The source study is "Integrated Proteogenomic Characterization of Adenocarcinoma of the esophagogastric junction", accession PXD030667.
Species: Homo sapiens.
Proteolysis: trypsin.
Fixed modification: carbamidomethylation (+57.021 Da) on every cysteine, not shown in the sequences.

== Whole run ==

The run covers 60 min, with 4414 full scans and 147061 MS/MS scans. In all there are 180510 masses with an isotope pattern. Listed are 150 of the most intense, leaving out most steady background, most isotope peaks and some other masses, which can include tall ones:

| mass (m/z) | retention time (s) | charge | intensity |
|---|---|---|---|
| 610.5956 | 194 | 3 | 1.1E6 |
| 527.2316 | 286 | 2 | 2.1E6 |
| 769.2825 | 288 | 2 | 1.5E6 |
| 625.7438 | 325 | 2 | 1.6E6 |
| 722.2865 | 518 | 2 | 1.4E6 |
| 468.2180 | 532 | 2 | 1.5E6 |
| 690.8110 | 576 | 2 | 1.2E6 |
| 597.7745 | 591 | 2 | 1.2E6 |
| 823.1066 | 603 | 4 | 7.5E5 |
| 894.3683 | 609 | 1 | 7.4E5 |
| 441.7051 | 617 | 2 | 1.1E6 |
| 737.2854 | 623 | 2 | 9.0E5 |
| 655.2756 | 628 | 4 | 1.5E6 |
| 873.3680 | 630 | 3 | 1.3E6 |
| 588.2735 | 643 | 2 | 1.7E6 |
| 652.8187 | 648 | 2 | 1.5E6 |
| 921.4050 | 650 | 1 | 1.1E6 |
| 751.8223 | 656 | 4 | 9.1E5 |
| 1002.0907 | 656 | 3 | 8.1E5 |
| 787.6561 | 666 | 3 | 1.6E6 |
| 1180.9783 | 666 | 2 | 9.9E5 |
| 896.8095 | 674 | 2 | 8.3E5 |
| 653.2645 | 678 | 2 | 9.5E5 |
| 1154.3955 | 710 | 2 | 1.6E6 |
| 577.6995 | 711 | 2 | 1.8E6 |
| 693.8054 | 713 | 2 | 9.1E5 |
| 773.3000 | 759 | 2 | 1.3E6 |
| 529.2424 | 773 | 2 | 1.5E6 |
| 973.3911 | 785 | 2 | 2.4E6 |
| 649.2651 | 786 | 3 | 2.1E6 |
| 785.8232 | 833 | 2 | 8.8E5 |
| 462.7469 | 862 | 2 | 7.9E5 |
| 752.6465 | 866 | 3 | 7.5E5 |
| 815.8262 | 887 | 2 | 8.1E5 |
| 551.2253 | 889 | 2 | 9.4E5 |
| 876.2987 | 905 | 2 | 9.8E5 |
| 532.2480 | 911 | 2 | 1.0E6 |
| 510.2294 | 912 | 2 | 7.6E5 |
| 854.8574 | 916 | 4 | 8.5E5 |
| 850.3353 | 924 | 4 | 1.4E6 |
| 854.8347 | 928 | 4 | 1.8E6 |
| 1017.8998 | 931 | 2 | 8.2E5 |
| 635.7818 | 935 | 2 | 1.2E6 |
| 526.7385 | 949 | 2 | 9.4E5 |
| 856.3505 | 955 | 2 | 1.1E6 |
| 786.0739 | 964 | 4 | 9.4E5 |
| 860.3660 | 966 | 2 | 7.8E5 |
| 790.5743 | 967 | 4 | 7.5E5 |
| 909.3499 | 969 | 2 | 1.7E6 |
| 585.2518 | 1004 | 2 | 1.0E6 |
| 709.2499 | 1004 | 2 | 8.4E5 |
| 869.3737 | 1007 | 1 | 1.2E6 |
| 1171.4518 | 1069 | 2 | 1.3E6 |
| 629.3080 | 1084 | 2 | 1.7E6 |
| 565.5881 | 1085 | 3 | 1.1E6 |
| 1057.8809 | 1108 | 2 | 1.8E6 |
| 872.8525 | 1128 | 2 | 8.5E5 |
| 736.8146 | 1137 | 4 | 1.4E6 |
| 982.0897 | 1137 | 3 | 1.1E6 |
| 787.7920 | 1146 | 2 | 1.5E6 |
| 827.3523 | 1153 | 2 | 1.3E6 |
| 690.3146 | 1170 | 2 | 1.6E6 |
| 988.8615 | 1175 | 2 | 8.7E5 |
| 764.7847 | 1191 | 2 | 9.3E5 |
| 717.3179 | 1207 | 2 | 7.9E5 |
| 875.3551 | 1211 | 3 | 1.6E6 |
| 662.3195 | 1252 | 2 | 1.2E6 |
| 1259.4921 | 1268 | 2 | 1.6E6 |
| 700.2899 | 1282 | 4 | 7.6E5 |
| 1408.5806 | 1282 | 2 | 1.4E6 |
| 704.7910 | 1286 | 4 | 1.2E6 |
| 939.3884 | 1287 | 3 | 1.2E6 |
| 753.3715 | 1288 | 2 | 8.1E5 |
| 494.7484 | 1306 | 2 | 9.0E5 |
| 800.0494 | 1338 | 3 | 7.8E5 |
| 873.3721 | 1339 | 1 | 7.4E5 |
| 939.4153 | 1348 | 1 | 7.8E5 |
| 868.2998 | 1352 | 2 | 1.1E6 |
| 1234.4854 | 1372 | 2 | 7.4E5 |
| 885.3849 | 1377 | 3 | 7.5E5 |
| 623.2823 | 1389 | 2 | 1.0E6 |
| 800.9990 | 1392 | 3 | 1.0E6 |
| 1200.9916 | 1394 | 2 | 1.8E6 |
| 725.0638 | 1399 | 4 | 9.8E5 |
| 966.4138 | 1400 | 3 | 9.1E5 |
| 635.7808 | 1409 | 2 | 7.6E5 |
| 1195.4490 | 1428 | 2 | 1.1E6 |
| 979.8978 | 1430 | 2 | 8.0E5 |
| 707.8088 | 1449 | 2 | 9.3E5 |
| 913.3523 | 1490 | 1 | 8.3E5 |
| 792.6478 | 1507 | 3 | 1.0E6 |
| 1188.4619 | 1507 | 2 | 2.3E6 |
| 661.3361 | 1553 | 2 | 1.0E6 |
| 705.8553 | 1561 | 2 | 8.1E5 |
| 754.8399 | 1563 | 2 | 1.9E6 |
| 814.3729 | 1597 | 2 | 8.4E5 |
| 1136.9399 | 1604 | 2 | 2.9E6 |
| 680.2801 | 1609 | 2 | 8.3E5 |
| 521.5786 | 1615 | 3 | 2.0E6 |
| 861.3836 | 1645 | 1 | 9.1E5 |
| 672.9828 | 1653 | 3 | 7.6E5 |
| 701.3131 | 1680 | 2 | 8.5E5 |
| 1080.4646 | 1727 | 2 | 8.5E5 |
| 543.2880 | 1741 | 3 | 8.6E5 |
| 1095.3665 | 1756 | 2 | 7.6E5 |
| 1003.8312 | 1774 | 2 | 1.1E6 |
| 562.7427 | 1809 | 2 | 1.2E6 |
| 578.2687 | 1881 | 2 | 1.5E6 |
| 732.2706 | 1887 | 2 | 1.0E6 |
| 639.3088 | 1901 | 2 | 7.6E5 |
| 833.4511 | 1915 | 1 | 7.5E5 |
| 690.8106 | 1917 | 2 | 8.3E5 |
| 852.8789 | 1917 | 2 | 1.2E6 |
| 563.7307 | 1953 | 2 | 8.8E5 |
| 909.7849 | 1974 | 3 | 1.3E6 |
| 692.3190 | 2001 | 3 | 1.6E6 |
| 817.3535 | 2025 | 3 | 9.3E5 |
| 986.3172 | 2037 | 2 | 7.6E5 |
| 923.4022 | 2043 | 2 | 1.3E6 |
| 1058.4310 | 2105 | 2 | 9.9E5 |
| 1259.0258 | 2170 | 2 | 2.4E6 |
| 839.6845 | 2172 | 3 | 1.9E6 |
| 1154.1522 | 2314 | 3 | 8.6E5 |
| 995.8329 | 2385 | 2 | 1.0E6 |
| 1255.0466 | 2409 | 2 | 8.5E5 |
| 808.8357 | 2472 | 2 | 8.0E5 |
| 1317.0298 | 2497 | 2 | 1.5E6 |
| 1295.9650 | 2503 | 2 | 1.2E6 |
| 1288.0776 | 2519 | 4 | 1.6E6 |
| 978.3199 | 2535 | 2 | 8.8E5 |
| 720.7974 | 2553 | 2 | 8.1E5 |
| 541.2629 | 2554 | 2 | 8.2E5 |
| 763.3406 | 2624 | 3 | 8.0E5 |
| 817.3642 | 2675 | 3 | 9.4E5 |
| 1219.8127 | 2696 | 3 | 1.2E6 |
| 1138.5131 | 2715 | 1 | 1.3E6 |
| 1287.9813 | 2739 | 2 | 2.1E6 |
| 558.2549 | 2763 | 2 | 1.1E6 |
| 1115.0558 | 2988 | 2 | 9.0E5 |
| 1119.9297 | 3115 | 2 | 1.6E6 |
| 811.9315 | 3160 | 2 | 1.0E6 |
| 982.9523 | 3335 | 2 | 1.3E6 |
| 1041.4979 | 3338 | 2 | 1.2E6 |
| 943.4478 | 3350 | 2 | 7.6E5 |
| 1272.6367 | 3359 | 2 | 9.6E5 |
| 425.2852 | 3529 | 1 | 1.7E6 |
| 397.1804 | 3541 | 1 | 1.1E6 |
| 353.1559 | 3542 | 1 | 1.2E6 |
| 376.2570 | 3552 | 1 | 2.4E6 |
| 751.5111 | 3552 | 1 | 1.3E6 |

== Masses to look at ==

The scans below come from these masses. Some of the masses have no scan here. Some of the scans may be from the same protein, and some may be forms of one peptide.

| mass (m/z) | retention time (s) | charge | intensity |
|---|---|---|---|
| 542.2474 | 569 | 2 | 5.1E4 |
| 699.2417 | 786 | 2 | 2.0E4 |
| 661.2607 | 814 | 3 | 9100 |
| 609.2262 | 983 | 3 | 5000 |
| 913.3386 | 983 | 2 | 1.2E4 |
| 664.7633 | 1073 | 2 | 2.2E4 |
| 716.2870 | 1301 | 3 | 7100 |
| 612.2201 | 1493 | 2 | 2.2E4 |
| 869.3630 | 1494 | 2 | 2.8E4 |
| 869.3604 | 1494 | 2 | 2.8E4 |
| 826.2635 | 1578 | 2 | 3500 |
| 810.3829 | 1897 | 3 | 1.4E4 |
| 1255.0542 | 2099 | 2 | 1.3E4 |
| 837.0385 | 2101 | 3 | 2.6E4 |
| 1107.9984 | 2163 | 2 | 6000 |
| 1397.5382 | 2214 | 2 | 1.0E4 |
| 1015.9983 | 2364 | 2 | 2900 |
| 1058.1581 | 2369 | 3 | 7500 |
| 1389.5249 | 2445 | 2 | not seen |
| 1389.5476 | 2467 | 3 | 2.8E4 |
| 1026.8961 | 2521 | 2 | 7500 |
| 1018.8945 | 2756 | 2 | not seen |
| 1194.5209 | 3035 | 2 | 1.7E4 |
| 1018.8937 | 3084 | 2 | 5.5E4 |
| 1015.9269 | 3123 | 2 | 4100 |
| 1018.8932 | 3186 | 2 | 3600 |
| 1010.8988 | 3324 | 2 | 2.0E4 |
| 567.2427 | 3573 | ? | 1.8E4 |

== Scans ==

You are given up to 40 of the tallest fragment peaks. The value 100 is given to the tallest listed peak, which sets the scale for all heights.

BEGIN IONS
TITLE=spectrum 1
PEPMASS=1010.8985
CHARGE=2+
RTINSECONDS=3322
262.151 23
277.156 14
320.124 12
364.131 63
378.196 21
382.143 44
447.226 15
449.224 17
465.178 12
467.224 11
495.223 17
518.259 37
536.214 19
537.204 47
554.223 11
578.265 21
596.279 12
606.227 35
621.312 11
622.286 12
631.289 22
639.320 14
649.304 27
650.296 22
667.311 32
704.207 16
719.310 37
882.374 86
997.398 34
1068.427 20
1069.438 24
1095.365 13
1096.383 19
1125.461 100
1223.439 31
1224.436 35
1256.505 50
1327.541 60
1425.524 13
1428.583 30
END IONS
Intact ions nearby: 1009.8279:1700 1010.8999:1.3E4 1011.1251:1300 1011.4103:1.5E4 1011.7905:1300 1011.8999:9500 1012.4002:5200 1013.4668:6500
Sequences that fit:
1. MSYLTAMGADYLS(+79.97)CDSR (98%)
Protein: Tight junction protein 2 (TJP2, Q9UDY2)
Labelled peaks: 262.151 [y2], 277.156 [internal YL], 364.131 [b3-H2O], 382.143 [b3], 495.223 [b4], 537.204 [y4], 578.265 [b5-H2O], 596.279 [b5], 606.227 [y5-H3PO4], 639.320 [a6], 649.304 [b6-H2O], 667.311 [b6], 704.207 [y5], 719.310 [y6-H3PO4], 882.374 [y7-H3PO4], 997.398 [y8-H3PO4], 1068.427 [y9-H3PO4], 1069.438 [y9-H3PO4+i], 1095.365 [y8], 1125.461 [y10-H3PO4], 1223.439 [y10], 1224.436 [y10+i], 1256.505 [y11-H3PO4], 1327.541 [y12-H3PO4], 1425.524 [y12], 1428.583 [y13-H3PO4]

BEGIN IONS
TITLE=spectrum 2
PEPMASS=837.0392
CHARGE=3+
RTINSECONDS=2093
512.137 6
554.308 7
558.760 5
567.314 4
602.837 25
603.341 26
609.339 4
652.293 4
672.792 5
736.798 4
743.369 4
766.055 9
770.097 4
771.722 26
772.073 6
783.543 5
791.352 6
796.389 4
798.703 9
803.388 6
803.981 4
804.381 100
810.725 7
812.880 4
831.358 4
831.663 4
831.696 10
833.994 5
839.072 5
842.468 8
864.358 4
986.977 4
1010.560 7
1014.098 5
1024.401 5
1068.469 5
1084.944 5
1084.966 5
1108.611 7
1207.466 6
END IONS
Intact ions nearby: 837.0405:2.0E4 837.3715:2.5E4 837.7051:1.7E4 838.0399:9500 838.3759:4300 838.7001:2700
Sequences that fit:
1. AAS(+79.97)SDQLRDNS(+79.97)PPPAFKPEPPK (50%)
2. AASS(+79.97)DQLRDNS(+79.97)PPPAFKPEPPK (40%)
Positional isomers that this scan does not fully resolve.
Protein: Tight junction protein 2 (TJP2, Q9UDY2)
Labelled peaks, taking the likeliest candidate: 512.137 [b5], 554.308 [y10^2], 567.314 [y5], 602.837 [y11^2], 603.341 [y11^2+i], 743.369 [y13^2], 804.381 [parent-H3PO4^3], 831.358 [parent-NH3^3], 831.696 [parent-NH3^3+i], 842.468 [y7], 1010.560 [y9], 1024.401 [b9], 1084.966 [b19^2], 1207.466 [b11-H3PO4]

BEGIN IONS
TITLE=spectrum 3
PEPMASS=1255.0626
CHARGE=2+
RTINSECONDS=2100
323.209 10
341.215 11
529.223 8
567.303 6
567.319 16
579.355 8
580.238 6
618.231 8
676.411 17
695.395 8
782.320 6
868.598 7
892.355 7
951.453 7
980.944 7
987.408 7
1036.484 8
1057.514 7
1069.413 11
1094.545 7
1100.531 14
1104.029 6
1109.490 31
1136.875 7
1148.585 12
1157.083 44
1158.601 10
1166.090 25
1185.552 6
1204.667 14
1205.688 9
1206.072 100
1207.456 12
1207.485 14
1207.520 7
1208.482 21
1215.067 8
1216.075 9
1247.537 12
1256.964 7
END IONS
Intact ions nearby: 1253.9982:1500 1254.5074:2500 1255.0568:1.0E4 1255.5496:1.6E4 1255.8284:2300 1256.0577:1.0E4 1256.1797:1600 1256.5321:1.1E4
Sequences that fit:
1. AAS(+79.97)SDQLRDNS(+79.97)PPPAFKPEPPK (35%)
2. AASS(+79.97)DQLRDNS(+79.97)PPPAFKPEPPK (20%)
3. AAS(+79.97)S(+79.97)DQLRDNSPPPAFKPEPPK (5%)
Positional isomers that this scan does not fully resolve.
Protein: Tight junction protein 2 (TJP2, Q9UDY2), if the peptide is right
Labelled peaks, taking the likeliest candidate: 323.209 [y3-H2O], 341.215 [y3], 567.319 [y5], 695.395 [y6], 892.355 [b8-NH3], 1100.531 [y19^2], 1204.667 [y11], 1206.072 [parent-H3PO4^2], 1207.485 [b11-H3PO4]

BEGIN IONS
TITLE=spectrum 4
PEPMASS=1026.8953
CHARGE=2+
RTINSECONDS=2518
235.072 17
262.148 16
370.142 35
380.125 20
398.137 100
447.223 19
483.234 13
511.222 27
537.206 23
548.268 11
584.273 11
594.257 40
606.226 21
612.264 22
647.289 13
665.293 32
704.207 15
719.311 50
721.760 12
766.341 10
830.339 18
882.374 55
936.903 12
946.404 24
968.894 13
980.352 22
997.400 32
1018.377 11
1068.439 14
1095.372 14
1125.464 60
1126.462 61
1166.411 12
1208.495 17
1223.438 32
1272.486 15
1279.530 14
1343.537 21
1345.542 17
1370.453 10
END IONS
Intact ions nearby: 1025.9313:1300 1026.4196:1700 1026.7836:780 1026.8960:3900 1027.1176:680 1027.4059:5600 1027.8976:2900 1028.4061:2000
Compared with scan 1, this peptide measures about 31.99 Da heavier. The peaks in common include that scan's y2, y4, y5, y8 and y10.
Sequences that fit:
1. M(+15.99)SYLTAM(+15.99)GADYLS(+79.97)CDSR (98%)
Protein: Tight junction protein 2 (TJP2, Q9UDY2)
Labelled peaks: 235.072 [b2], 262.148 [y2], 370.142 [a3], 380.125 [b3-H2O], 398.137 [b3], 447.223 [b4-CH4SO], 511.222 [b4], 537.206 [y4], 548.268 [b5-CH4SO], 584.273 [a5], 594.257 [b5-H2O], 606.226 [y5-H3PO4], 612.264 [b5], 665.293 [b6-H2O], 704.207 [y5], 719.311 [y6-H3PO4], 766.341 [b7-CH4SO], 830.339 [b7], 882.374 [y7-H3PO4], 980.352 [y7], 997.400 [y8-H3PO4], 1018.377 [parent-NH3^2], 1068.439 [y9-H3PO4], 1095.372 [y8], 1125.464 [y10-H3PO4], 1126.462 [y10-H3PO4+i], 1166.411 [y9], 1223.438 [y10], 1272.486 [y11-H3PO4], 1343.537 [y12-H3PO4], 1370.453 [y11]

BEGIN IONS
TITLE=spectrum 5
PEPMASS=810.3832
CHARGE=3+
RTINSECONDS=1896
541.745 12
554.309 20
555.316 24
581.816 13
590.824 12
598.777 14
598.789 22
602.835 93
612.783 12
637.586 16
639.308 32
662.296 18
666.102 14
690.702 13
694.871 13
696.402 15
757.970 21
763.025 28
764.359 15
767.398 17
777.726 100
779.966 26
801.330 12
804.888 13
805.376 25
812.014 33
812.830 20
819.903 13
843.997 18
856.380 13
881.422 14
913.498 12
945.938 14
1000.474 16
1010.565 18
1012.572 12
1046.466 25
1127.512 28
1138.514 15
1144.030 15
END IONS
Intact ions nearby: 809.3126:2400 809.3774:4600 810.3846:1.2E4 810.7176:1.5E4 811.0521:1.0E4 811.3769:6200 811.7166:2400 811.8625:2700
Sequences that fit:
1. AASSDQLRDNS(+79.97)PPPAFKPEPPK (40%)
2. AASS(+79.97)DQLRDNSPPPAFKPEPPK (10%)
3. AAS(+79.97)SDQLRDNSPPPAFKPEPPK (10%)
Positional isomers that this scan does not fully resolve.
Protein: Tight junction protein 2 (TJP2, Q9UDY2), if the peptide is right
Labelled peaks, taking the likeliest candidate: 554.309 [y10^2], 602.835 [y11^2], 612.783 [b12-H3PO4^2], 763.025 [y20^3], 777.726 [parent-H3PO4^3], 913.498 [y8], 1010.565 [y9], 1127.512 [b11-H3PO4], 1144.030 [y20^2]

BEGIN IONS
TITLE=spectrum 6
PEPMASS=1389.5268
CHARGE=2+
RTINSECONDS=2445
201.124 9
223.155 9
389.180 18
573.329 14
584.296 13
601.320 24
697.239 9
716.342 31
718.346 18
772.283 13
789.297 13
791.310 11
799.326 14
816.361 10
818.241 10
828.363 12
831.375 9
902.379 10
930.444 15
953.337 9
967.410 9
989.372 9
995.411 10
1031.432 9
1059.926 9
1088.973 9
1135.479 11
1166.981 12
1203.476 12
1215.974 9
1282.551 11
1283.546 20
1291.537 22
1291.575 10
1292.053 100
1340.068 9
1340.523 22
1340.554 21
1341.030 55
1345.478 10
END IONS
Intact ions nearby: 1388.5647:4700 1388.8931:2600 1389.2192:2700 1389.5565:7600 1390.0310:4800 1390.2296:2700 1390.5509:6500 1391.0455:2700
Sequences that fit:
1. HIVNHDDVFEES(+79.97)EELSS(+79.97)DEEMK (25%)
2. HIVNHDDVFEESEELS(+79.97)S(+79.97)DEEMK (20%)
3. HIVNHDDVFEES(+79.97)EELS(+79.97)SDEEMK (15%)
Positional isomers that this scan does not fully resolve.
Protein: Erbin (ERBIN, Q96RT1), if the peptide is right
Labelled peaks, taking the likeliest candidate: 223.155 [a2], 389.180 [y3-H2O], 573.329 [a5], 584.296 [b5-NH3], 601.320 [b5], 716.342 [b6], 831.375 [b7], 930.444 [b8], 1340.554 [parent-H3PO4^2], 1345.478 [y11-H3PO4]

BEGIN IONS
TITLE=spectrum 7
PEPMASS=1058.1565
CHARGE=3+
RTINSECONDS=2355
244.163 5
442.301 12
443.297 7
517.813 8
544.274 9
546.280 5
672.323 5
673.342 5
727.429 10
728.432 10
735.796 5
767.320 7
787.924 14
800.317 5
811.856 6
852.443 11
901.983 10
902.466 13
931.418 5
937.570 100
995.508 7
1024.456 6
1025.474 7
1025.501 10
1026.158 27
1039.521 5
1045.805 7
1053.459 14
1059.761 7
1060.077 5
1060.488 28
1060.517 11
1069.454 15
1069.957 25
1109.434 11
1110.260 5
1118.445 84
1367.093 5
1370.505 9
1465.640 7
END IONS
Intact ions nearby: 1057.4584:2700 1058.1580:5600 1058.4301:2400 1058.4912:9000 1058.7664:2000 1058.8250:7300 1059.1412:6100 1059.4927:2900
Sequences that fit:
1. SILKPSTPIPPQEGEEVGES(+79.97)SEEQDNAPK (45%)
2. SILKPSTPIPPQEGEEVGESS(+79.97)EEQDNAPK (45%)
Positional isomers that this scan does not fully resolve.
Protein: Tight junction protein 2 (TJP2, Q9UDY2)
Labelled peaks, taking the likeliest candidate: 244.163 [y2], 442.301 [b4], 517.813 [b10^2], 544.274 [y5], 672.323 [y6], 727.429 [b7], 787.924 [b15^2], 852.443 [b16^2], 901.983 [b17^2], 937.570 [b9], 1025.501 [parent-H3PO4^3], 1069.454 [y20-H3PO4^2], 1069.957 [y20-H3PO4^2+i], 1109.434 [y20-H2O^2], 1118.445 [y20^2], 1370.505 [y12]

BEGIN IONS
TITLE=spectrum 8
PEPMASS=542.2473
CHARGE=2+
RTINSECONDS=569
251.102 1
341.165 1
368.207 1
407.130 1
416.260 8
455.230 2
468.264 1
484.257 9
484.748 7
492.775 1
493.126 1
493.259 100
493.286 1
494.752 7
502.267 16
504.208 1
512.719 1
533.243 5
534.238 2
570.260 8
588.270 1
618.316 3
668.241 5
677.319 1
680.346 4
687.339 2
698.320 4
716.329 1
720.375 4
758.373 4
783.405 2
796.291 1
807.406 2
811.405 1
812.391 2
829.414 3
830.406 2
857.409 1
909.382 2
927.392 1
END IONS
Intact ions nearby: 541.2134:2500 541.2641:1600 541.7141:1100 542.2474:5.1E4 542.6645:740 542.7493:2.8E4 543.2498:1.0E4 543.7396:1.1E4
Sequences that fit:
1. RAAS(+79.97)SDQLR (95%)
2. RAASS(+79.97)DQLR (5%)
Positional isomers that this scan does not fully resolve.
Protein: Tight junction protein 2 (TJP2, Q9UDY2)
Labelled peaks, taking the likeliest candidate: 368.207 [b4-H3PO4], 416.260 [y3], 455.230 [b5-H3PO4], 493.259 [parent-H3PO4^2], 533.243 [parent-H2O^2], 570.260 [b6-H3PO4], 618.316 [y5], 668.241 [b6], 687.339 [y6-H3PO4], 698.320 [b7-H3PO4], 758.373 [y7-H3PO4], 796.291 [b7], 811.405 [b8-H3PO4], 829.414 [y8-H3PO4], 909.382 [b8], 927.392 [y8]

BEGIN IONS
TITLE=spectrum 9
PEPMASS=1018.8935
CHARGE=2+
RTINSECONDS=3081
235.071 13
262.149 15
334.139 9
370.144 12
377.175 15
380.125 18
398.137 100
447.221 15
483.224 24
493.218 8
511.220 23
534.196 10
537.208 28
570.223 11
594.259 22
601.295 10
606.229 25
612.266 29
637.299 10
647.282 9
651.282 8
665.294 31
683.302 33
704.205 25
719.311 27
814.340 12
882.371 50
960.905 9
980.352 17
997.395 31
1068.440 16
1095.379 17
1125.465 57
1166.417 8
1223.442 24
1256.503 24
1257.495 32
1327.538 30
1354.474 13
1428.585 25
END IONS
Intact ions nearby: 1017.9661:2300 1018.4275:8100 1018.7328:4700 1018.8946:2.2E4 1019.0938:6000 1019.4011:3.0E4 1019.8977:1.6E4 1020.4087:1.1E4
Relative to scan 4, this peptide measures about 16.00 Da lighter. Shared peaks include scan 4's b5, y2, y4, y5, y7, y8, y9 and y10. Shifted by that mass: scan 4's b7 to 814.340, y11 to 1354.474.
Sequences that fit:
1. M(+15.99)SYLTAMGADYLS(+79.97)CDSR (99%)
Protein: Tight junction protein 2 (TJP2, Q9UDY2)
Labelled peaks: 235.071 [b2], 262.149 [y2], 334.139 [b3-CH4SO], 370.144 [a3], 377.175 [y3], 380.125 [b3-H2O], 398.137 [b3], 447.221 [b4-CH4SO], 483.224 [a4], 493.218 [b4-H2O], 511.220 [b4], 537.208 [y4], 594.259 [b5-H2O], 606.229 [y5-H3PO4], 612.266 [b5], 665.294 [b6-H2O], 683.302 [b6], 704.205 [y5], 719.311 [y6-H3PO4], 814.340 [b7], 882.371 [y7-H3PO4], 980.352 [y7], 997.395 [y8-H3PO4], 1068.440 [y9-H3PO4], 1095.379 [y8], 1125.465 [y10-H3PO4], 1166.417 [y9], 1223.442 [y10], 1256.503 [y11-H3PO4], 1257.495 [y11-H3PO4+i], 1327.538 [y12-H3PO4], 1354.474 [y11], 1428.585 [y13-H3PO4]

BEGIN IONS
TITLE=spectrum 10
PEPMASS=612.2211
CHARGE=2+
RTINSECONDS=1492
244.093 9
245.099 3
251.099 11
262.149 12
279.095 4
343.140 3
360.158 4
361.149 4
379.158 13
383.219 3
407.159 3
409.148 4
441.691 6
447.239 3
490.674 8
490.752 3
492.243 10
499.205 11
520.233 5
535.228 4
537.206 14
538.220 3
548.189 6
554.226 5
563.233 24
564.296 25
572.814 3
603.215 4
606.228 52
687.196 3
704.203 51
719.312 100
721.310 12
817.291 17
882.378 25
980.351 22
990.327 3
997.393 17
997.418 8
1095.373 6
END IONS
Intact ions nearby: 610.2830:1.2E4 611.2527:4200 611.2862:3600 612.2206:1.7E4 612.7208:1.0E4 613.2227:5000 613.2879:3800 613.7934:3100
Against scan 1, this peptide measures about 797.35 Da lighter. The peaks in common include that scan's y2, y4, y5 and y8.
Sequences that fit:
1. GADYLS(+79.97)CDSR (99%)
Protein: Tight junction protein 2 (TJP2, Q9UDY2)
Labelled peaks: 244.093 [b3], 251.099 [internal DY-CO], 262.149 [y2], 279.095 [internal DY], 360.158 [y3-NH3], 379.158 [a4], 407.159 [b4], 409.148 [y6^2], 441.691 [y7-H3PO4^2], 490.674 [y7^2], 492.243 [a5], 499.205 [y8-H3PO4^2], 520.233 [b5], 537.206 [y4], 548.189 [y8^2], 563.233 [parent-H3PO4^2], 603.215 [parent-H2O^2], 606.228 [y5-H3PO4], 704.203 [y5], 719.312 [y6-H3PO4], 817.291 [y6], 882.378 [y7-H3PO4], 980.351 [y7], 997.393 [y8-H3PO4], 1095.373 [y8]

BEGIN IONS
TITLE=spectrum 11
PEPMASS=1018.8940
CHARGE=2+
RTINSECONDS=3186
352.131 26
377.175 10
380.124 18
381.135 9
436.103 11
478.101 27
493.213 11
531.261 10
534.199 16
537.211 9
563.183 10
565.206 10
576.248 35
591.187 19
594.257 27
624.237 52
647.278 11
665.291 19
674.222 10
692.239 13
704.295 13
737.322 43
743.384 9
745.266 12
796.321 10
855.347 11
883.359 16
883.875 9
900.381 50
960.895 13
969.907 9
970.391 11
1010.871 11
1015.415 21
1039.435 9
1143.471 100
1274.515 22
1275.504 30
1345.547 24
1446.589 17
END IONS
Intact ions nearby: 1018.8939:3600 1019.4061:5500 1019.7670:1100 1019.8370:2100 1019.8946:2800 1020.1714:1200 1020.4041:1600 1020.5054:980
Sequences that fit:
1. M(+15.99)S(+79.97)YLTAMGADYLSCDSR (99%)
Protein: Tight junction protein 2 (TJP2, Q9UDY2)
Labelled peaks: 377.175 [y3], 380.124 [b3-H3PO4], 478.101 [b3], 493.213 [b4-H3PO4], 537.211 [y4], 591.187 [b4], 594.257 [b5-H3PO4], 624.237 [y5], 665.291 [b6-H3PO4], 674.222 [b5-H2O], 692.239 [b5], 737.322 [y6], 745.266 [b6-H2O], 883.359 [y7-NH3], 900.381 [y7], 969.907 [parent-H3PO4^2], 1015.415 [y8], 1039.435 [b10-H3PO4], 1143.471 [y10], 1274.515 [y11], 1345.547 [y12], 1446.589 [y13]

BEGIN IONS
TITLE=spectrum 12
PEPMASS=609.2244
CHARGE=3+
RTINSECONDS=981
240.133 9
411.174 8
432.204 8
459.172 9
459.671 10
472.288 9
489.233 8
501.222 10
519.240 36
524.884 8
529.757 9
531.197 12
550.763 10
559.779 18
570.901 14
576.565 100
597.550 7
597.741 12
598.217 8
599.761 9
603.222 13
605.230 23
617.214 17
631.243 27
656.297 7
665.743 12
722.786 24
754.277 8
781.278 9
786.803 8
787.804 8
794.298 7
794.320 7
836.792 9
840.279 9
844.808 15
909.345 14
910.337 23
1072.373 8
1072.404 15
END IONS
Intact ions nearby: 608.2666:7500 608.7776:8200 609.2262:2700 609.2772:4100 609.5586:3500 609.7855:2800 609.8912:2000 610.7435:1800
Sequences that fit:
1. HQYSDYDYHSSS(+79.97)EK (50%)
2. HQYSDYDYHSS(+79.97)SEK (40%)
3. HQYSDYDYHS(+79.97)SSEK (5%)
Positional isomers that this scan does not fully resolve.
Protein: Tight junction protein 2 (TJP2, Q9UDY2)
Labelled peaks, taking the likeliest candidate: 411.174 [b3-H2O], 432.204 [y4-H3PO4], 459.172 [y7^2], 459.671 [y7^2+i], 519.240 [y5-H3PO4], 576.565 [parent-H3PO4^3], 598.217 [y9^2], 603.222 [parent-H2O^3], 605.230 [b9^2], 617.214 [y5], 631.243 [b5], 656.297 [y6-H3PO4], 754.277 [y6], 794.320 [b6], 840.279 [b13^2], 844.808 [y13^2], 909.345 [b7], 1072.404 [b8]

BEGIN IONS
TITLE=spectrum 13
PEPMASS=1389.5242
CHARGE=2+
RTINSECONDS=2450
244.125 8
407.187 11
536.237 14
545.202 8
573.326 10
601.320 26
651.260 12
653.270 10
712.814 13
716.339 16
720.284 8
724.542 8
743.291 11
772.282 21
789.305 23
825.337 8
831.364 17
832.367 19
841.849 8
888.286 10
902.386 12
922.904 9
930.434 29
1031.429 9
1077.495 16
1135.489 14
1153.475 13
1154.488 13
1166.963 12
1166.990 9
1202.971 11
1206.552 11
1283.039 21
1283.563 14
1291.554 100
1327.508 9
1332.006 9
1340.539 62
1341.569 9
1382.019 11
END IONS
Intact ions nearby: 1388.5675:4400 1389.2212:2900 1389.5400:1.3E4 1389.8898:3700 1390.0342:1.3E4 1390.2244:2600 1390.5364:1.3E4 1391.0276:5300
Sequences that fit:
1. HIVNHDDVFEES(+79.97)EELSS(+79.97)DEEMK (55%)
2. HIVNHDDVFEESEELS(+79.97)S(+79.97)DEEMK (20%)
3. HIVNHDDVFEES(+79.97)EELS(+79.97)SDEEMK (15%)
Positional isomers that this scan does not fully resolve.
Protein: Erbin (ERBIN, Q96RT1)
Labelled peaks, taking the likeliest candidate: 407.187 [y3], 536.237 [y4], 601.320 [b5], 651.260 [y5], 716.339 [b6], 720.284 [y6-H3PO4], 743.291 [b12-NH3^2], 831.364 [b7], 888.286 [y7-NH3], 930.434 [b8], 1077.495 [b9], 1206.552 [b10], 1340.539 [parent-H3PO4^2]

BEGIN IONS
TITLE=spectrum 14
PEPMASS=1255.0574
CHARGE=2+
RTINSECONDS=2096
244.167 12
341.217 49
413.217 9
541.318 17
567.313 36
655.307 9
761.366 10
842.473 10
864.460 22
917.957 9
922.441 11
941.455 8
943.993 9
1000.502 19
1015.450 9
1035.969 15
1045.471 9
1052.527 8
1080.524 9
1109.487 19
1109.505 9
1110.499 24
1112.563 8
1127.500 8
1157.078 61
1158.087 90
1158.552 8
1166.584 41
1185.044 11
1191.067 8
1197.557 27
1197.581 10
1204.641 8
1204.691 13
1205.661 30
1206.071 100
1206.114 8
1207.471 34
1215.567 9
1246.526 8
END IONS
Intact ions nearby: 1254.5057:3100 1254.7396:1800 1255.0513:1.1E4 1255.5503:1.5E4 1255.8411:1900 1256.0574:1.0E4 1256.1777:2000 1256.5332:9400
Sequences that fit:
1. AASS(+79.97)DQLRDNS(+79.97)PPPAFKPEPPK (50%)
2. AAS(+79.97)SDQLRDNS(+79.97)PPPAFKPEPPK (35%)
3. AAS(+79.97)S(+79.97)DQLRDNSPPPAFKPEPPK (5%)
Positional isomers that this scan does not fully resolve.
Protein: Tight junction protein 2 (TJP2, Q9UDY2)
Labelled peaks, taking the likeliest candidate: 244.167 [y2], 341.217 [y3], 413.217 [internal PPAF], 567.313 [y5], 655.307 [b7-H3PO4], 842.473 [y7], 1035.969 [b19-H3PO4^2], 1204.691 [y11], 1206.071 [parent-H3PO4^2], 1207.471 [b11-H3PO4], 1246.526 [parent-NH3^2]

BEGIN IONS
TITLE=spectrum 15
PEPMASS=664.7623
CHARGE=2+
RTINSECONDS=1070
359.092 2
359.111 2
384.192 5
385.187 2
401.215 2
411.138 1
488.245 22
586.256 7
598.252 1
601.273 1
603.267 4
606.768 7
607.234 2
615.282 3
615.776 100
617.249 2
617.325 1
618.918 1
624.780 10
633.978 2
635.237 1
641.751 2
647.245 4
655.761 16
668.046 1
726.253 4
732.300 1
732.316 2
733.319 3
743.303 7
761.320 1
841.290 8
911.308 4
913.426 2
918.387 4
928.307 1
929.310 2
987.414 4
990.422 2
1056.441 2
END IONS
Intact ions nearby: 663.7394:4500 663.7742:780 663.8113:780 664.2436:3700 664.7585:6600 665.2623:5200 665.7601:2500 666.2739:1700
Sequences that fit:
1. SRS(+79.97)WEDSPER (65%)
2. S(+79.97)RSWEDSPER (30%)
Positional isomers that this scan does not fully resolve.
Protein: Tight junction protein 2 (TJP2, Q9UDY2)
Labelled peaks, taking the likeliest candidate: 384.192 [y3-NH3], 401.215 [y3], 411.138 [b3], 488.245 [y4], 586.256 [y5-NH3], 603.267 [y5], 615.776 [parent-H3PO4^2], 655.761 [parent-H2O^2], 726.253 [b5], 732.316 [y6], 743.303 [b6-H3PO4], 841.290 [b6], 911.308 [b7-NH3], 918.387 [y7], 928.307 [b7], 929.310 [b7+i], 987.414 [y8-H3PO4], 1056.441 [b9-H3PO4]

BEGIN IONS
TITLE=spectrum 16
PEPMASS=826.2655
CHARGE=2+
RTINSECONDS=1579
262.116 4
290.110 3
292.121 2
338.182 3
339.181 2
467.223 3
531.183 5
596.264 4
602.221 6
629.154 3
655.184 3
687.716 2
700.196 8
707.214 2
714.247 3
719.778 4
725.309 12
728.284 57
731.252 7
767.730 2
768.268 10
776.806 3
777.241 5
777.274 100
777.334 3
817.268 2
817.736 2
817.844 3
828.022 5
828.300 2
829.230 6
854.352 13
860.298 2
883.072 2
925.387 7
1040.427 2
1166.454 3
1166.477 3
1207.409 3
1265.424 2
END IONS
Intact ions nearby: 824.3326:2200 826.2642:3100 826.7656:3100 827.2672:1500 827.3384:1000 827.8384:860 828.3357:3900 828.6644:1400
Sequences that fit:
1. GS(+79.97)YGS(+79.97)DAEEEEYR (95%)
Protein: Tight junction protein 2 (TJP2, Q9UDY2)
Labelled peaks: 290.110 [b3-H3PO4], 338.182 [y2], 467.223 [y3], 596.264 [y4], 629.154 [b6-H3PO4], 700.196 [b7-H3PO4], 714.247 [y11^2], 725.309 [y5], 777.274 [parent-H3PO4^2], 817.268 [parent-H2O^2], 817.736 [parent-NH3^2], 829.230 [b8-H3PO4], 854.352 [y6], 925.387 [y7], 1040.427 [y8], 1166.454 [y10-H3PO4], 1207.409 [y9]

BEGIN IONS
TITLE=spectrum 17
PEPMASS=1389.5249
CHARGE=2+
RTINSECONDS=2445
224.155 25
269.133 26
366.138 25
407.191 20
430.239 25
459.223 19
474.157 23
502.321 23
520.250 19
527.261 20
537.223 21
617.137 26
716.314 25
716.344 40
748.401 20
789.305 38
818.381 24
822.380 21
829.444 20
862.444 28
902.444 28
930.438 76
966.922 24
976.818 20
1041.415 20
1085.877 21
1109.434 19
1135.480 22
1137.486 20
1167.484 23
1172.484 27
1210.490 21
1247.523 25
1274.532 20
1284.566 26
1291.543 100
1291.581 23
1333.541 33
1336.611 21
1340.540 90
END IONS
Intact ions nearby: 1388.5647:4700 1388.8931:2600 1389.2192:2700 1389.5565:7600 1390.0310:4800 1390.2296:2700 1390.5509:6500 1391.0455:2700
Sequences that fit:
1. HIVNHDDVFEES(+79.97)EELSS(+79.97)DEEMK (25%)
2. HIVNHDDVFEESEELS(+79.97)S(+79.97)DEEMK (20%)
3. HIVNHDDVFEES(+79.97)EELS(+79.97)SDEEMK (15%)
Positional isomers that this scan does not fully resolve.
Protein: Erbin (ERBIN, Q96RT1), if the peptide is right
Labelled peaks, taking the likeliest candidate: 407.191 [y3], 716.344 [b6], 902.444 [a8], 930.438 [b8], 1340.540 [parent-H3PO4^2]

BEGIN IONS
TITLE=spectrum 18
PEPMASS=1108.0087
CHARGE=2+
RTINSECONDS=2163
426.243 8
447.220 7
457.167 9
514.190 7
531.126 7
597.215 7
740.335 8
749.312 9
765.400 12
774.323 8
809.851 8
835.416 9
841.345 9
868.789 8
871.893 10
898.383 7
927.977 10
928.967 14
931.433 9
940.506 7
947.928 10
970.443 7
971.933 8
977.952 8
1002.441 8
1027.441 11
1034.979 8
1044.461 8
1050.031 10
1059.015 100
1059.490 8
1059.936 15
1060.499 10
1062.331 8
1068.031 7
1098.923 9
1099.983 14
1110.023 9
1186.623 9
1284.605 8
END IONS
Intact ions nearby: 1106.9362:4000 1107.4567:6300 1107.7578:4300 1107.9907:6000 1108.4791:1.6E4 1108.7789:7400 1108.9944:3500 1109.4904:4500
Sequences that fit:
1. FDLS(+79.97)GSRGEAQAAGPSGVSVSR (30%)
2. FDLSGS(+79.97)RGEAQAAGPSGVSVSR (25%)
Positional isomers that this scan does not fully resolve.
Protein: Kelch repeat and BTB domain-containing protein 11 (KBTBD11, O94819), if the peptide is right
Labelled peaks, taking the likeliest candidate: 835.416 [b18-H3PO4^2], 927.977 [y20-H3PO4^2], 931.433 [b9-H3PO4], 1059.015 [parent-H3PO4^2], 1186.623 [y13]

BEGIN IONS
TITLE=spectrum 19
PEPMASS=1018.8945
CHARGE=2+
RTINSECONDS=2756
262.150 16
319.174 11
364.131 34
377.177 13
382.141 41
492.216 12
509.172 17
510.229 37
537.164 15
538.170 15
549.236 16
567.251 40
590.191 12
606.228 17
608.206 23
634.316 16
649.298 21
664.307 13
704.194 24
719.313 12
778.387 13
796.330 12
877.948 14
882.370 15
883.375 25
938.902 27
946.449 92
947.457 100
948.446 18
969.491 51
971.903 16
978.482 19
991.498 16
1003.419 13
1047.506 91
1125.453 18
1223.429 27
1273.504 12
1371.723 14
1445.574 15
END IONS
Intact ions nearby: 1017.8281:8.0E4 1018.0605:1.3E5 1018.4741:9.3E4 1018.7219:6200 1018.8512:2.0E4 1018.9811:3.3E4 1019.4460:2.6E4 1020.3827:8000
Same precursor as scan 9, but 5 min earlier. A modification may sit on another residue here, which would move the fragments between the two sites. The peaks in common include that scan's y2, y3 and y10.
Sequences that fit:
1. MSYLTAM(+15.99)GADYLS(+79.97)CDSR (90%)
Protein: Tight junction protein 2 (TJP2, Q9UDY2)
Labelled peaks: 262.150 [y2], 364.131 [b3-H2O], 377.177 [y3], 382.141 [b3], 606.228 [y5-H3PO4], 649.298 [b6-H2O], 719.313 [y6-H3PO4], 796.330 [b7-H2O], 882.370 [y7-H3PO4], 1125.453 [y10-H3PO4], 1223.429 [y10]

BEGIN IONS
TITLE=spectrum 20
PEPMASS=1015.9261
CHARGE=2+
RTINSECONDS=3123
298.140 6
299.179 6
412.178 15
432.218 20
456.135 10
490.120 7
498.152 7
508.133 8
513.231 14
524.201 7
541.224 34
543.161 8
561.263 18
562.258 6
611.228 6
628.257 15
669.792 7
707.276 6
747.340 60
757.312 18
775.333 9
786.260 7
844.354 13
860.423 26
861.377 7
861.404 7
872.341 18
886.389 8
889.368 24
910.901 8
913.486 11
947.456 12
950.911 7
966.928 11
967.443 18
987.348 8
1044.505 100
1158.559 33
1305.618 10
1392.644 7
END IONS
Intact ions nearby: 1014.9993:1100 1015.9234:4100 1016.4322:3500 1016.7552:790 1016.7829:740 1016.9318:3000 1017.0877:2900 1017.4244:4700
Sequences that fit:
1. IS(+79.97)DNESFNPSLWEEQR (98%)
Protein: Erbin (ERBIN, Q96RT1)
Labelled peaks: 298.140 [b3-H3PO4], 412.178 [b4-H3PO4], 432.218 [y3], 541.224 [b5-H3PO4], 561.263 [y4], 628.257 [b6-H3PO4], 747.340 [y5], 775.333 [b7-H3PO4], 860.423 [y6], 889.368 [b8-H3PO4], 947.456 [y7], 966.928 [parent-H3PO4^2], 987.348 [b8], 1044.505 [y8], 1158.559 [y9], 1305.618 [y10], 1392.644 [y11]

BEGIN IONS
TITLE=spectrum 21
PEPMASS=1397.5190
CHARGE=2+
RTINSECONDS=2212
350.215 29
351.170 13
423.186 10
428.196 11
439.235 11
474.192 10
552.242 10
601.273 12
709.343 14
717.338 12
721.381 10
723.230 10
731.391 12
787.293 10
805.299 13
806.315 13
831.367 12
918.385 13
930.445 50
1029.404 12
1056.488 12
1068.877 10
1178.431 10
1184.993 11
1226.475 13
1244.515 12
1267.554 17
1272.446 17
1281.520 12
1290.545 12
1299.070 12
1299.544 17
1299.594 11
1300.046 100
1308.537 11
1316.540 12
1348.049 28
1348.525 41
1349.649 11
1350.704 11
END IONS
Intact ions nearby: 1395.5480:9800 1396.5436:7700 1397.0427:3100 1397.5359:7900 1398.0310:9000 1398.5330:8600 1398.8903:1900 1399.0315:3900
Sequences that fit:
1. HIVNHDDVFEES(+79.97)EELSS(+79.97)DEEM(+15.99)K (40%)
2. HIVNHDDVFEESEELS(+79.97)S(+79.97)DEEM(+15.99)K (25%)
3. HIVNHDDVFEES(+79.97)EELS(+79.97)SDEEM(+15.99)K (25%)
Positional isomers that this scan does not fully resolve.
Protein: Erbin (ERBIN, Q96RT1)
Labelled peaks, taking the likeliest candidate: 350.215 [b3], 423.186 [y3], 831.367 [b7], 930.445 [b8], 1272.446 [y20^2], 1348.525 [parent-H3PO4^2]

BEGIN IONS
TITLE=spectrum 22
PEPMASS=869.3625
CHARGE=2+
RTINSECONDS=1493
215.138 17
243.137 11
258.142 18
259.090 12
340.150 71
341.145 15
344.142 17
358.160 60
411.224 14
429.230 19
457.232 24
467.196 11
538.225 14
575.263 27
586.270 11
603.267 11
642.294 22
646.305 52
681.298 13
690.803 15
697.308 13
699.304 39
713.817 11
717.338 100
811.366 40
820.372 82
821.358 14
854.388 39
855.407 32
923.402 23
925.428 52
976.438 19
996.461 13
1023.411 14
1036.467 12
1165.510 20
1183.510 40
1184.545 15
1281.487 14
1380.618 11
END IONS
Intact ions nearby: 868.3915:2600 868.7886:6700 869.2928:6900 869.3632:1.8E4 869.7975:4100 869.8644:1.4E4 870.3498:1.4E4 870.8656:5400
Sequences that fit:
1. ELDVEEAHAAS(+79.97)TEEK (65%)
2. ELDVEEAHAAST(+79.97)EEK (30%)
Positional isomers that this scan does not fully resolve.
Protein: m7GpppX diphosphatase (DCPS, Q96C86)
Labelled peaks, taking the likeliest candidate: 215.138 [a2], 243.137 [b2], 258.142 [y2-H2O], 259.090 [internal EE], 340.150 [b3-H2O], 344.142 [internal DVE], 358.160 [b3], 429.230 [a4], 457.232 [b4], 575.263 [y5-H3PO4], 586.270 [b5], 646.305 [y6-H3PO4], 697.308 [b6-H2O], 699.304 [y13-H3PO4^2], 717.338 [y7-H3PO4], 820.372 [parent-H3PO4^2], 854.388 [y8-H3PO4], 923.402 [b8], 925.428 [y9-H3PO4], 976.438 [b9-H2O], 1023.411 [y9], 1183.510 [y11-H3PO4], 1281.487 [y11]

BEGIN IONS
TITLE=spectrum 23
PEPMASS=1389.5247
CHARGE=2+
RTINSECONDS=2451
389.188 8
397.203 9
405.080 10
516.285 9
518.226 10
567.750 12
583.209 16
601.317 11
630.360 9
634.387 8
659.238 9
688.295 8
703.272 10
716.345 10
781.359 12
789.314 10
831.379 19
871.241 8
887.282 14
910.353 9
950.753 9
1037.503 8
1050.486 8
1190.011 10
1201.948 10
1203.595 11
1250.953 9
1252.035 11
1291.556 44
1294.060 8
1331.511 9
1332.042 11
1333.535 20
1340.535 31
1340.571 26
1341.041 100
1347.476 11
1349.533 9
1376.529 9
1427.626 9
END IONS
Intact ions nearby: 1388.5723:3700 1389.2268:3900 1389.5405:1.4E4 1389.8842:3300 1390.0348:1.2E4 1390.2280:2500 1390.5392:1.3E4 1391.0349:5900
Sequences that fit:
1. HIVNHDDVFEESEELS(+79.97)S(+79.97)DEEMK (25%)
2. HIVNHDDVFEES(+79.97)EELSS(+79.97)DEEMK (20%)
3. HIVNHDDVFEES(+79.97)EELS(+79.97)SDEEMK (15%)
Positional isomers that this scan does not fully resolve.
Protein: Erbin (ERBIN, Q96RT1), if the peptide is right
Labelled peaks, taking the likeliest candidate: 389.188 [y3-H2O], 518.226 [y4-H2O], 601.317 [b5], 716.345 [b6], 831.379 [b7], 887.282 [y7-H3PO4], 1201.948 [b20-H3PO4^2], 1250.953 [b20^2], 1340.535 [parent-H3PO4^2]

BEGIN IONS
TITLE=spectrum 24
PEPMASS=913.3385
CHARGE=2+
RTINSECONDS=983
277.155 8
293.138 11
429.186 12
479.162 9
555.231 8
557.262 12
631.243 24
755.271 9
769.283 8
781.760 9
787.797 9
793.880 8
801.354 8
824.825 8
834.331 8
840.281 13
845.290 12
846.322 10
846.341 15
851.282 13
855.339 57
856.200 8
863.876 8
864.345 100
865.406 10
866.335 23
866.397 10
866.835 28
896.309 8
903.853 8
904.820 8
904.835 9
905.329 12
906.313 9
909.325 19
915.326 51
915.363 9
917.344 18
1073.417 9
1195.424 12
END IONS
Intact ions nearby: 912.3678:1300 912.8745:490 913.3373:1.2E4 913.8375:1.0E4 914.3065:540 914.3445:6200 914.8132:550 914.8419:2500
Sequences that fit:
1. HQYSDYDY(+79.97)HSSSEK (55%)
2. HQYSDYDYHS(+79.97)SSEK (15%)
3. HQYSDYDYHSS(+79.97)SEK (15%)
4. HQYSDYDYHSSS(+79.97)EK (10%)
Positional isomers that this scan does not fully resolve.
Protein: Tight junction protein 2 (TJP2, Q9UDY2)
Labelled peaks, taking the likeliest candidate: 429.186 [b3], 631.243 [b5], 840.281 [b13^2], 864.345 [parent-H3PO4^2], 904.820 [parent-NH3^2], 905.329 [parent-NH3^2+i], 909.325 [b7], 1195.424 [y9]

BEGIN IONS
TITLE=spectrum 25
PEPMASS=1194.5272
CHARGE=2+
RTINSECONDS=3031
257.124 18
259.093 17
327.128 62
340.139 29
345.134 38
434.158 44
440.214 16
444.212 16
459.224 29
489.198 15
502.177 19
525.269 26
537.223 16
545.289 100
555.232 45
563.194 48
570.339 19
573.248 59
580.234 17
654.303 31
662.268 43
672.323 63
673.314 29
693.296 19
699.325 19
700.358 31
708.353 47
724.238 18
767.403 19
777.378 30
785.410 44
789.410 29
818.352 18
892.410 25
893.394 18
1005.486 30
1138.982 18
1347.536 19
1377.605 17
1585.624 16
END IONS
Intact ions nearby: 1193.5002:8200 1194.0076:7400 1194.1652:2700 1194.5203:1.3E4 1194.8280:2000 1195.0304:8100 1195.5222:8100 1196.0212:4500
Sequences that fit:
1. ESQIDVLQQDELDS(+79.97)YPDSVK (99%)
Protein: Nectin-3 (NECTIN3, Q9NQS3)
Labelled peaks: 257.124 [internal QQ], 327.128 [b3-H2O], 345.134 [b3], 440.214 [b4-H2O], 545.289 [y5], 555.232 [b5-H2O], 573.248 [b5], 654.303 [b6-H2O], 672.323 [b6], 708.353 [y6], 767.403 [b7-H2O], 777.378 [y7-H3PO4], 785.410 [b7], 892.410 [y8-H3PO4], 1005.486 [y9-H3PO4], 1347.536 [y11], 1377.605 [y12-H3PO4], 1585.624 [y13-H2O]

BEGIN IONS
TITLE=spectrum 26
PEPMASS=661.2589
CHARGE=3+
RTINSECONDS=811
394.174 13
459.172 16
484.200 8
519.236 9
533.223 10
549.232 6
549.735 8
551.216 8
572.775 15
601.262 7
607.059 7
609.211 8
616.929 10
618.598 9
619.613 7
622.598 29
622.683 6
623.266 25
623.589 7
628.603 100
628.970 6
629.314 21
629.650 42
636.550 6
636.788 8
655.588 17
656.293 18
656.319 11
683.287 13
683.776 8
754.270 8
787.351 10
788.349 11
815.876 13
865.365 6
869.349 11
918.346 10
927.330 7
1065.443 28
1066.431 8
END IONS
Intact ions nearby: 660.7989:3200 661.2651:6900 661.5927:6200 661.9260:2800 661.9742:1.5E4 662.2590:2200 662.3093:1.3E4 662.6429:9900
Sequences that fit:
1. RHQYSDYDYHSS(+79.97)SEK (35%)
2. RHQYSDYDYHS(+79.97)SSEK (30%)
3. RHQYSDYDYHSSS(+79.97)EK (25%)
Positional isomers that this scan does not fully resolve.
Protein: Tight junction protein 2 (TJP2, Q9UDY2)
Labelled peaks, taking the likeliest candidate: 394.174 [b6^2], 459.172 [y7^2], 519.236 [y5-H3PO4], 533.223 [b8^2], 549.232 [y9-H3PO4^2], 549.735 [y9-H3PO4^2+i], 628.603 [parent-H3PO4^3], 655.588 [parent-NH3^3], 656.293 [y6-H3PO4], 683.287 [b10^2], 754.270 [y6], 787.351 [b6], 869.349 [b14-H3PO4^2], 918.346 [b14^2], 1065.443 [b8]

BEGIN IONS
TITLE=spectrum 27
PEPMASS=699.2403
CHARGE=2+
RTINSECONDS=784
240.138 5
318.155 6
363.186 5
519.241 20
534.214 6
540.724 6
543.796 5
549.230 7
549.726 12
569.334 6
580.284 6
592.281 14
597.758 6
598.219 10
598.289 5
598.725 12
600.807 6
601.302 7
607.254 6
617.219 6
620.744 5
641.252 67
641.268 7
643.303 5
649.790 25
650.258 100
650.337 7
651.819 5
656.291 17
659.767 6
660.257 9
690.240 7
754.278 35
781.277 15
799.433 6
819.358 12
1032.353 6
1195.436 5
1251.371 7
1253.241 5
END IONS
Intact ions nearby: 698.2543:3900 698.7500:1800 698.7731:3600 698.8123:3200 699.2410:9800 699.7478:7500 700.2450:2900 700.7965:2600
Sequences that fit:
1. SDYDYHSS(+79.97)SEK (60%)
2. SDYDYHS(+79.97)SSEK (30%)
3. SDYDYHSSS(+79.97)EK (5%)
Positional isomers that this scan does not fully resolve.
Protein: Tight junction protein 2 (TJP2, Q9UDY2)
Labelled peaks, taking the likeliest candidate: 363.186 [y3], 519.241 [y5-H3PO4], 549.230 [y9-H3PO4^2], 598.219 [y9^2], 598.725 [y9^2+i], 617.219 [y5], 650.258 [parent-H3PO4^2], 656.291 [y6-H3PO4], 690.240 [parent-H2O^2], 754.278 [y6], 781.277 [b6], 819.358 [y7-H3PO4], 1032.353 [y8], 1195.436 [y9], 1251.371 [b10]

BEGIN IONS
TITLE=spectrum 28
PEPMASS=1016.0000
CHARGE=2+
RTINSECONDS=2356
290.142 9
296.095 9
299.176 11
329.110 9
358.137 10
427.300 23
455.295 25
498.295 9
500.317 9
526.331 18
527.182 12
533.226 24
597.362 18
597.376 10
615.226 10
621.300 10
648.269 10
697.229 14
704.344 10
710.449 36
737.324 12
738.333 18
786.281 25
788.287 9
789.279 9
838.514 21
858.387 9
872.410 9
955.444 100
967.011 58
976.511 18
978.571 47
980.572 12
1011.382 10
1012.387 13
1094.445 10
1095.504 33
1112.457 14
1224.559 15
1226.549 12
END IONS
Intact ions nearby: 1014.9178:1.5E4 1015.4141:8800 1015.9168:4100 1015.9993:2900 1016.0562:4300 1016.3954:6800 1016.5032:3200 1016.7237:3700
Sequences that fit:
1. KVQVAALQAS(+79.97)PPLDQDDR (99%)
Protein: Tight junction protein 2 (TJP2, Q9UDY2)
Labelled peaks: 290.142 [y2], 427.300 [a4], 455.295 [b4], 526.331 [b5], 533.226 [y4], 597.376 [b6], 648.269 [y5], 704.344 [y13-H3PO4^2], 710.449 [b7], 838.514 [b8], 858.387 [y7], 955.444 [y8], 967.011 [parent-H3PO4^2], 978.571 [b10-H3PO4], 1095.504 [y10-H3PO4]

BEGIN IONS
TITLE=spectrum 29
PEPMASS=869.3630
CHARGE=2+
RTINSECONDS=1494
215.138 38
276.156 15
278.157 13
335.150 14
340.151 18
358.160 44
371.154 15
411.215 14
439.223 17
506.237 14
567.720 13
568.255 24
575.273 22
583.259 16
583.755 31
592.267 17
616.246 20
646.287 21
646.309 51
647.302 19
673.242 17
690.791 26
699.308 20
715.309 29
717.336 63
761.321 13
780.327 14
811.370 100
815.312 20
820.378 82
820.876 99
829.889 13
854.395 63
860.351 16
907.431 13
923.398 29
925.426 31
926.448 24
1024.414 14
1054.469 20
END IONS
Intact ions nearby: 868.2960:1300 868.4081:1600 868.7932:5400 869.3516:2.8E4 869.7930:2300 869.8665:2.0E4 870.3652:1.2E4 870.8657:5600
Sequences that fit:
1. ELDVEEAHAAS(+79.97)TEEK (90%)
2. ELDVEEAHAAST(+79.97)EEK (5%)
Positional isomers that this scan does not fully resolve.
Protein: m7GpppX diphosphatase (DCPS, Q96C86)
Labelled peaks, taking the likeliest candidate: 215.138 [a2], 276.156 [y2], 340.151 [b3-H2O], 358.160 [b3], 439.223 [b4-H2O], 506.237 [y4], 567.720 [y10-H2O^2], 568.255 [b5-H2O], 575.273 [y5-H3PO4], 592.267 [y11-H3PO4^2], 646.309 [y6-H3PO4], 673.242 [y5], 690.791 [y12^2], 699.308 [y13-H3PO4^2], 715.309 [b6], 717.336 [y7-H3PO4], 815.312 [y7], 820.378 [parent-H3PO4^2], 820.876 [parent-H3PO4^2+i], 854.395 [y8-H3PO4], 860.351 [parent-H2O^2], 923.398 [b8], 925.426 [y9-H3PO4], 1054.469 [y10-H3PO4]

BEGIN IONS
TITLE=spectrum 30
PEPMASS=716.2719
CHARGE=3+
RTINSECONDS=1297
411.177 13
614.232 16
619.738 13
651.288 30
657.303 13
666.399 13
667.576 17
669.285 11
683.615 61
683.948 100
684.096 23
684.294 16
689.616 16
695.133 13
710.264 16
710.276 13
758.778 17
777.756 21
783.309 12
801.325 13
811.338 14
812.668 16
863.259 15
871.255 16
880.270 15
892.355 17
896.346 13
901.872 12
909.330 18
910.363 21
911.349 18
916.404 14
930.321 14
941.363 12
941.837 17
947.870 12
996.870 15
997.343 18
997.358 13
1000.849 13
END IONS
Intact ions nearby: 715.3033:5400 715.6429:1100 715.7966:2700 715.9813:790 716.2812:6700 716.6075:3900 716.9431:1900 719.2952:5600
Sequences that fit:
1. HQYSDYDYHS(+79.97)S(+79.97)SEKLK (20%)
2. HQYSDYDYHS(+79.97)SS(+79.97)EKLK (15%)
3. HQYSDYDYHSS(+79.97)S(+79.97)EKLK (15%)
4. HQYSDYDY(+79.97)HSS(+79.97)SEKLK (10%)
Positional isomers that this scan does not fully resolve.
Protein: Tight junction protein 2 (TJP2, Q9UDY2), if the peptide is right
Labelled peaks, taking the likeliest candidate: 411.177 [b3-H2O], 614.232 [b5-NH3], 619.738 [y9^2], 683.615 [parent-H3PO4^3], 683.948 [parent-H3PO4^3+i], 710.276 [parent-H2O^3], 758.778 [y11^2], 871.255 [b13-H2O^2], 880.270 [b13^2], 892.355 [y14-H3PO4^2], 909.330 [b7], 941.363 [y14^2], 996.870 [y15-NH3^2], 1000.849 [b15^2]

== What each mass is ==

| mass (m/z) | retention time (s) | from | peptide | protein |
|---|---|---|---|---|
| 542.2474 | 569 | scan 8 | RAAS(+79.97)SDQLR (site uncertain) | TJP2 |
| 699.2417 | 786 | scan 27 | SDYDYHSS(+79.97)SEK (site uncertain) | TJP2 |
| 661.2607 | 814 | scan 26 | RHQYSDYDYHSS(+79.97)SEK (site uncertain) | TJP2 |
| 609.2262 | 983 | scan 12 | HQYSDYDYHSSS(+79.97)EK (site uncertain) | TJP2 |
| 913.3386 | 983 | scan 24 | HQYSDYDY(+79.97)HSSSEK (site uncertain) | TJP2 |
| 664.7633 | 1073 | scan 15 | SRS(+79.97)WEDSPER (site uncertain) | TJP2 |
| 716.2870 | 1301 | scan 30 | HQYSDYDYHS(+79.97)S(+79.97)SEKLK (only a guess) | TJP2, if the peptide is right |
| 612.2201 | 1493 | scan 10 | GADYLS(+79.97)CDSR | TJP2 |
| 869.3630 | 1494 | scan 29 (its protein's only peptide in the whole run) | ELDVEEAHAAS(+79.97)TEEK (site uncertain) | DCPS (rests on one peptide) |
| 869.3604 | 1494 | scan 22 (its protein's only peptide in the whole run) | ELDVEEAHAAS(+79.97)TEEK (site uncertain) | DCPS (rests on one peptide) |
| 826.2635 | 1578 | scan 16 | GS(+79.97)YGS(+79.97)DAEEEEYR | TJP2 |
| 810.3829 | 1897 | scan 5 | AASSDQLRDNS(+79.97)PPPAFKPEPPK (only a guess) | TJP2, if the peptide is right |
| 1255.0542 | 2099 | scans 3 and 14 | AASS(+79.97)DQLRDNS(+79.97)PPPAFKPEPPK (site uncertain) | TJP2 |
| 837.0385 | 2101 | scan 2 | AAS(+79.97)SDQLRDNS(+79.97)PPPAFKPEPPK (site uncertain) | TJP2 |
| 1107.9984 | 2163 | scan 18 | FDLS(+79.97)GSRGEAQAAGPSGVSVSR (only a guess) | KBTBD11, if the peptide is right |
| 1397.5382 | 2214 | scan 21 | HIVNHDDVFEES(+79.97)EELSS(+79.97)DEEM(+15.99)K (site uncertain) | ERBIN |
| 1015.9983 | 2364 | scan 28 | KVQVAALQAS(+79.97)PPLDQDDR | TJP2 |
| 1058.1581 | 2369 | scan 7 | SILKPSTPIPPQEGEEVGES(+79.97)SEEQDNAPK (site uncertain) | TJP2 |
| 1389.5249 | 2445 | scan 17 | HIVNHDDVFEES(+79.97)EELSS(+79.97)DEEMK (only a guess) | ERBIN, if the peptide is right |
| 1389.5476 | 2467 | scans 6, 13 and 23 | HIVNHDDVFEES(+79.97)EELSS(+79.97)DEEMK (site uncertain) | ERBIN |
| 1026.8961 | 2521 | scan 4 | M(+15.99)SYLTAM(+15.99)GADYLS(+79.97)CDSR | TJP2 |
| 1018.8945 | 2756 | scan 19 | MSYLTAM(+15.99)GADYLS(+79.97)CDSR | TJP2 |
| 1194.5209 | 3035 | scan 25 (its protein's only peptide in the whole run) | ESQIDVLQQDELDS(+79.97)YPDSVK | NECTIN3 (rests on one peptide) |
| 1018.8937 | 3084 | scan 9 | M(+15.99)SYLTAMGADYLS(+79.97)CDSR | TJP2 |
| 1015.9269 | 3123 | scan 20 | IS(+79.97)DNESFNPSLWEEQR | ERBIN |
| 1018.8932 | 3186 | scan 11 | M(+15.99)S(+79.97)YLTAMGADYLSCDSR | TJP2 |
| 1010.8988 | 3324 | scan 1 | MSYLTAMGADYLS(+79.97)CDSR | TJP2 |
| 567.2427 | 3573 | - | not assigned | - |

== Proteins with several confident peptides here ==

- Scans 1, 2, 4, 7, 8, 9, 10, 11, 12, 14, 15, 16, 19, 24, 26, 27 and 28: 11 peptides of Tight junction protein 2 (TJP2, Q9UDY2). These scans cover residues 121-138, 168-177, 420-434, 901-917, 975-997, 1048-1076 and 1155-1167 of its 1190 residues. Scans 3, 5 and 30 may belong here too.
- Scans 13, 20 and 21: 2 peptides of Erbin (ERBIN, Q96RT1). These scans cover residues 439-454 and 587-608 of its 1412 residues. Scans 6, 17 and 23 may belong here too.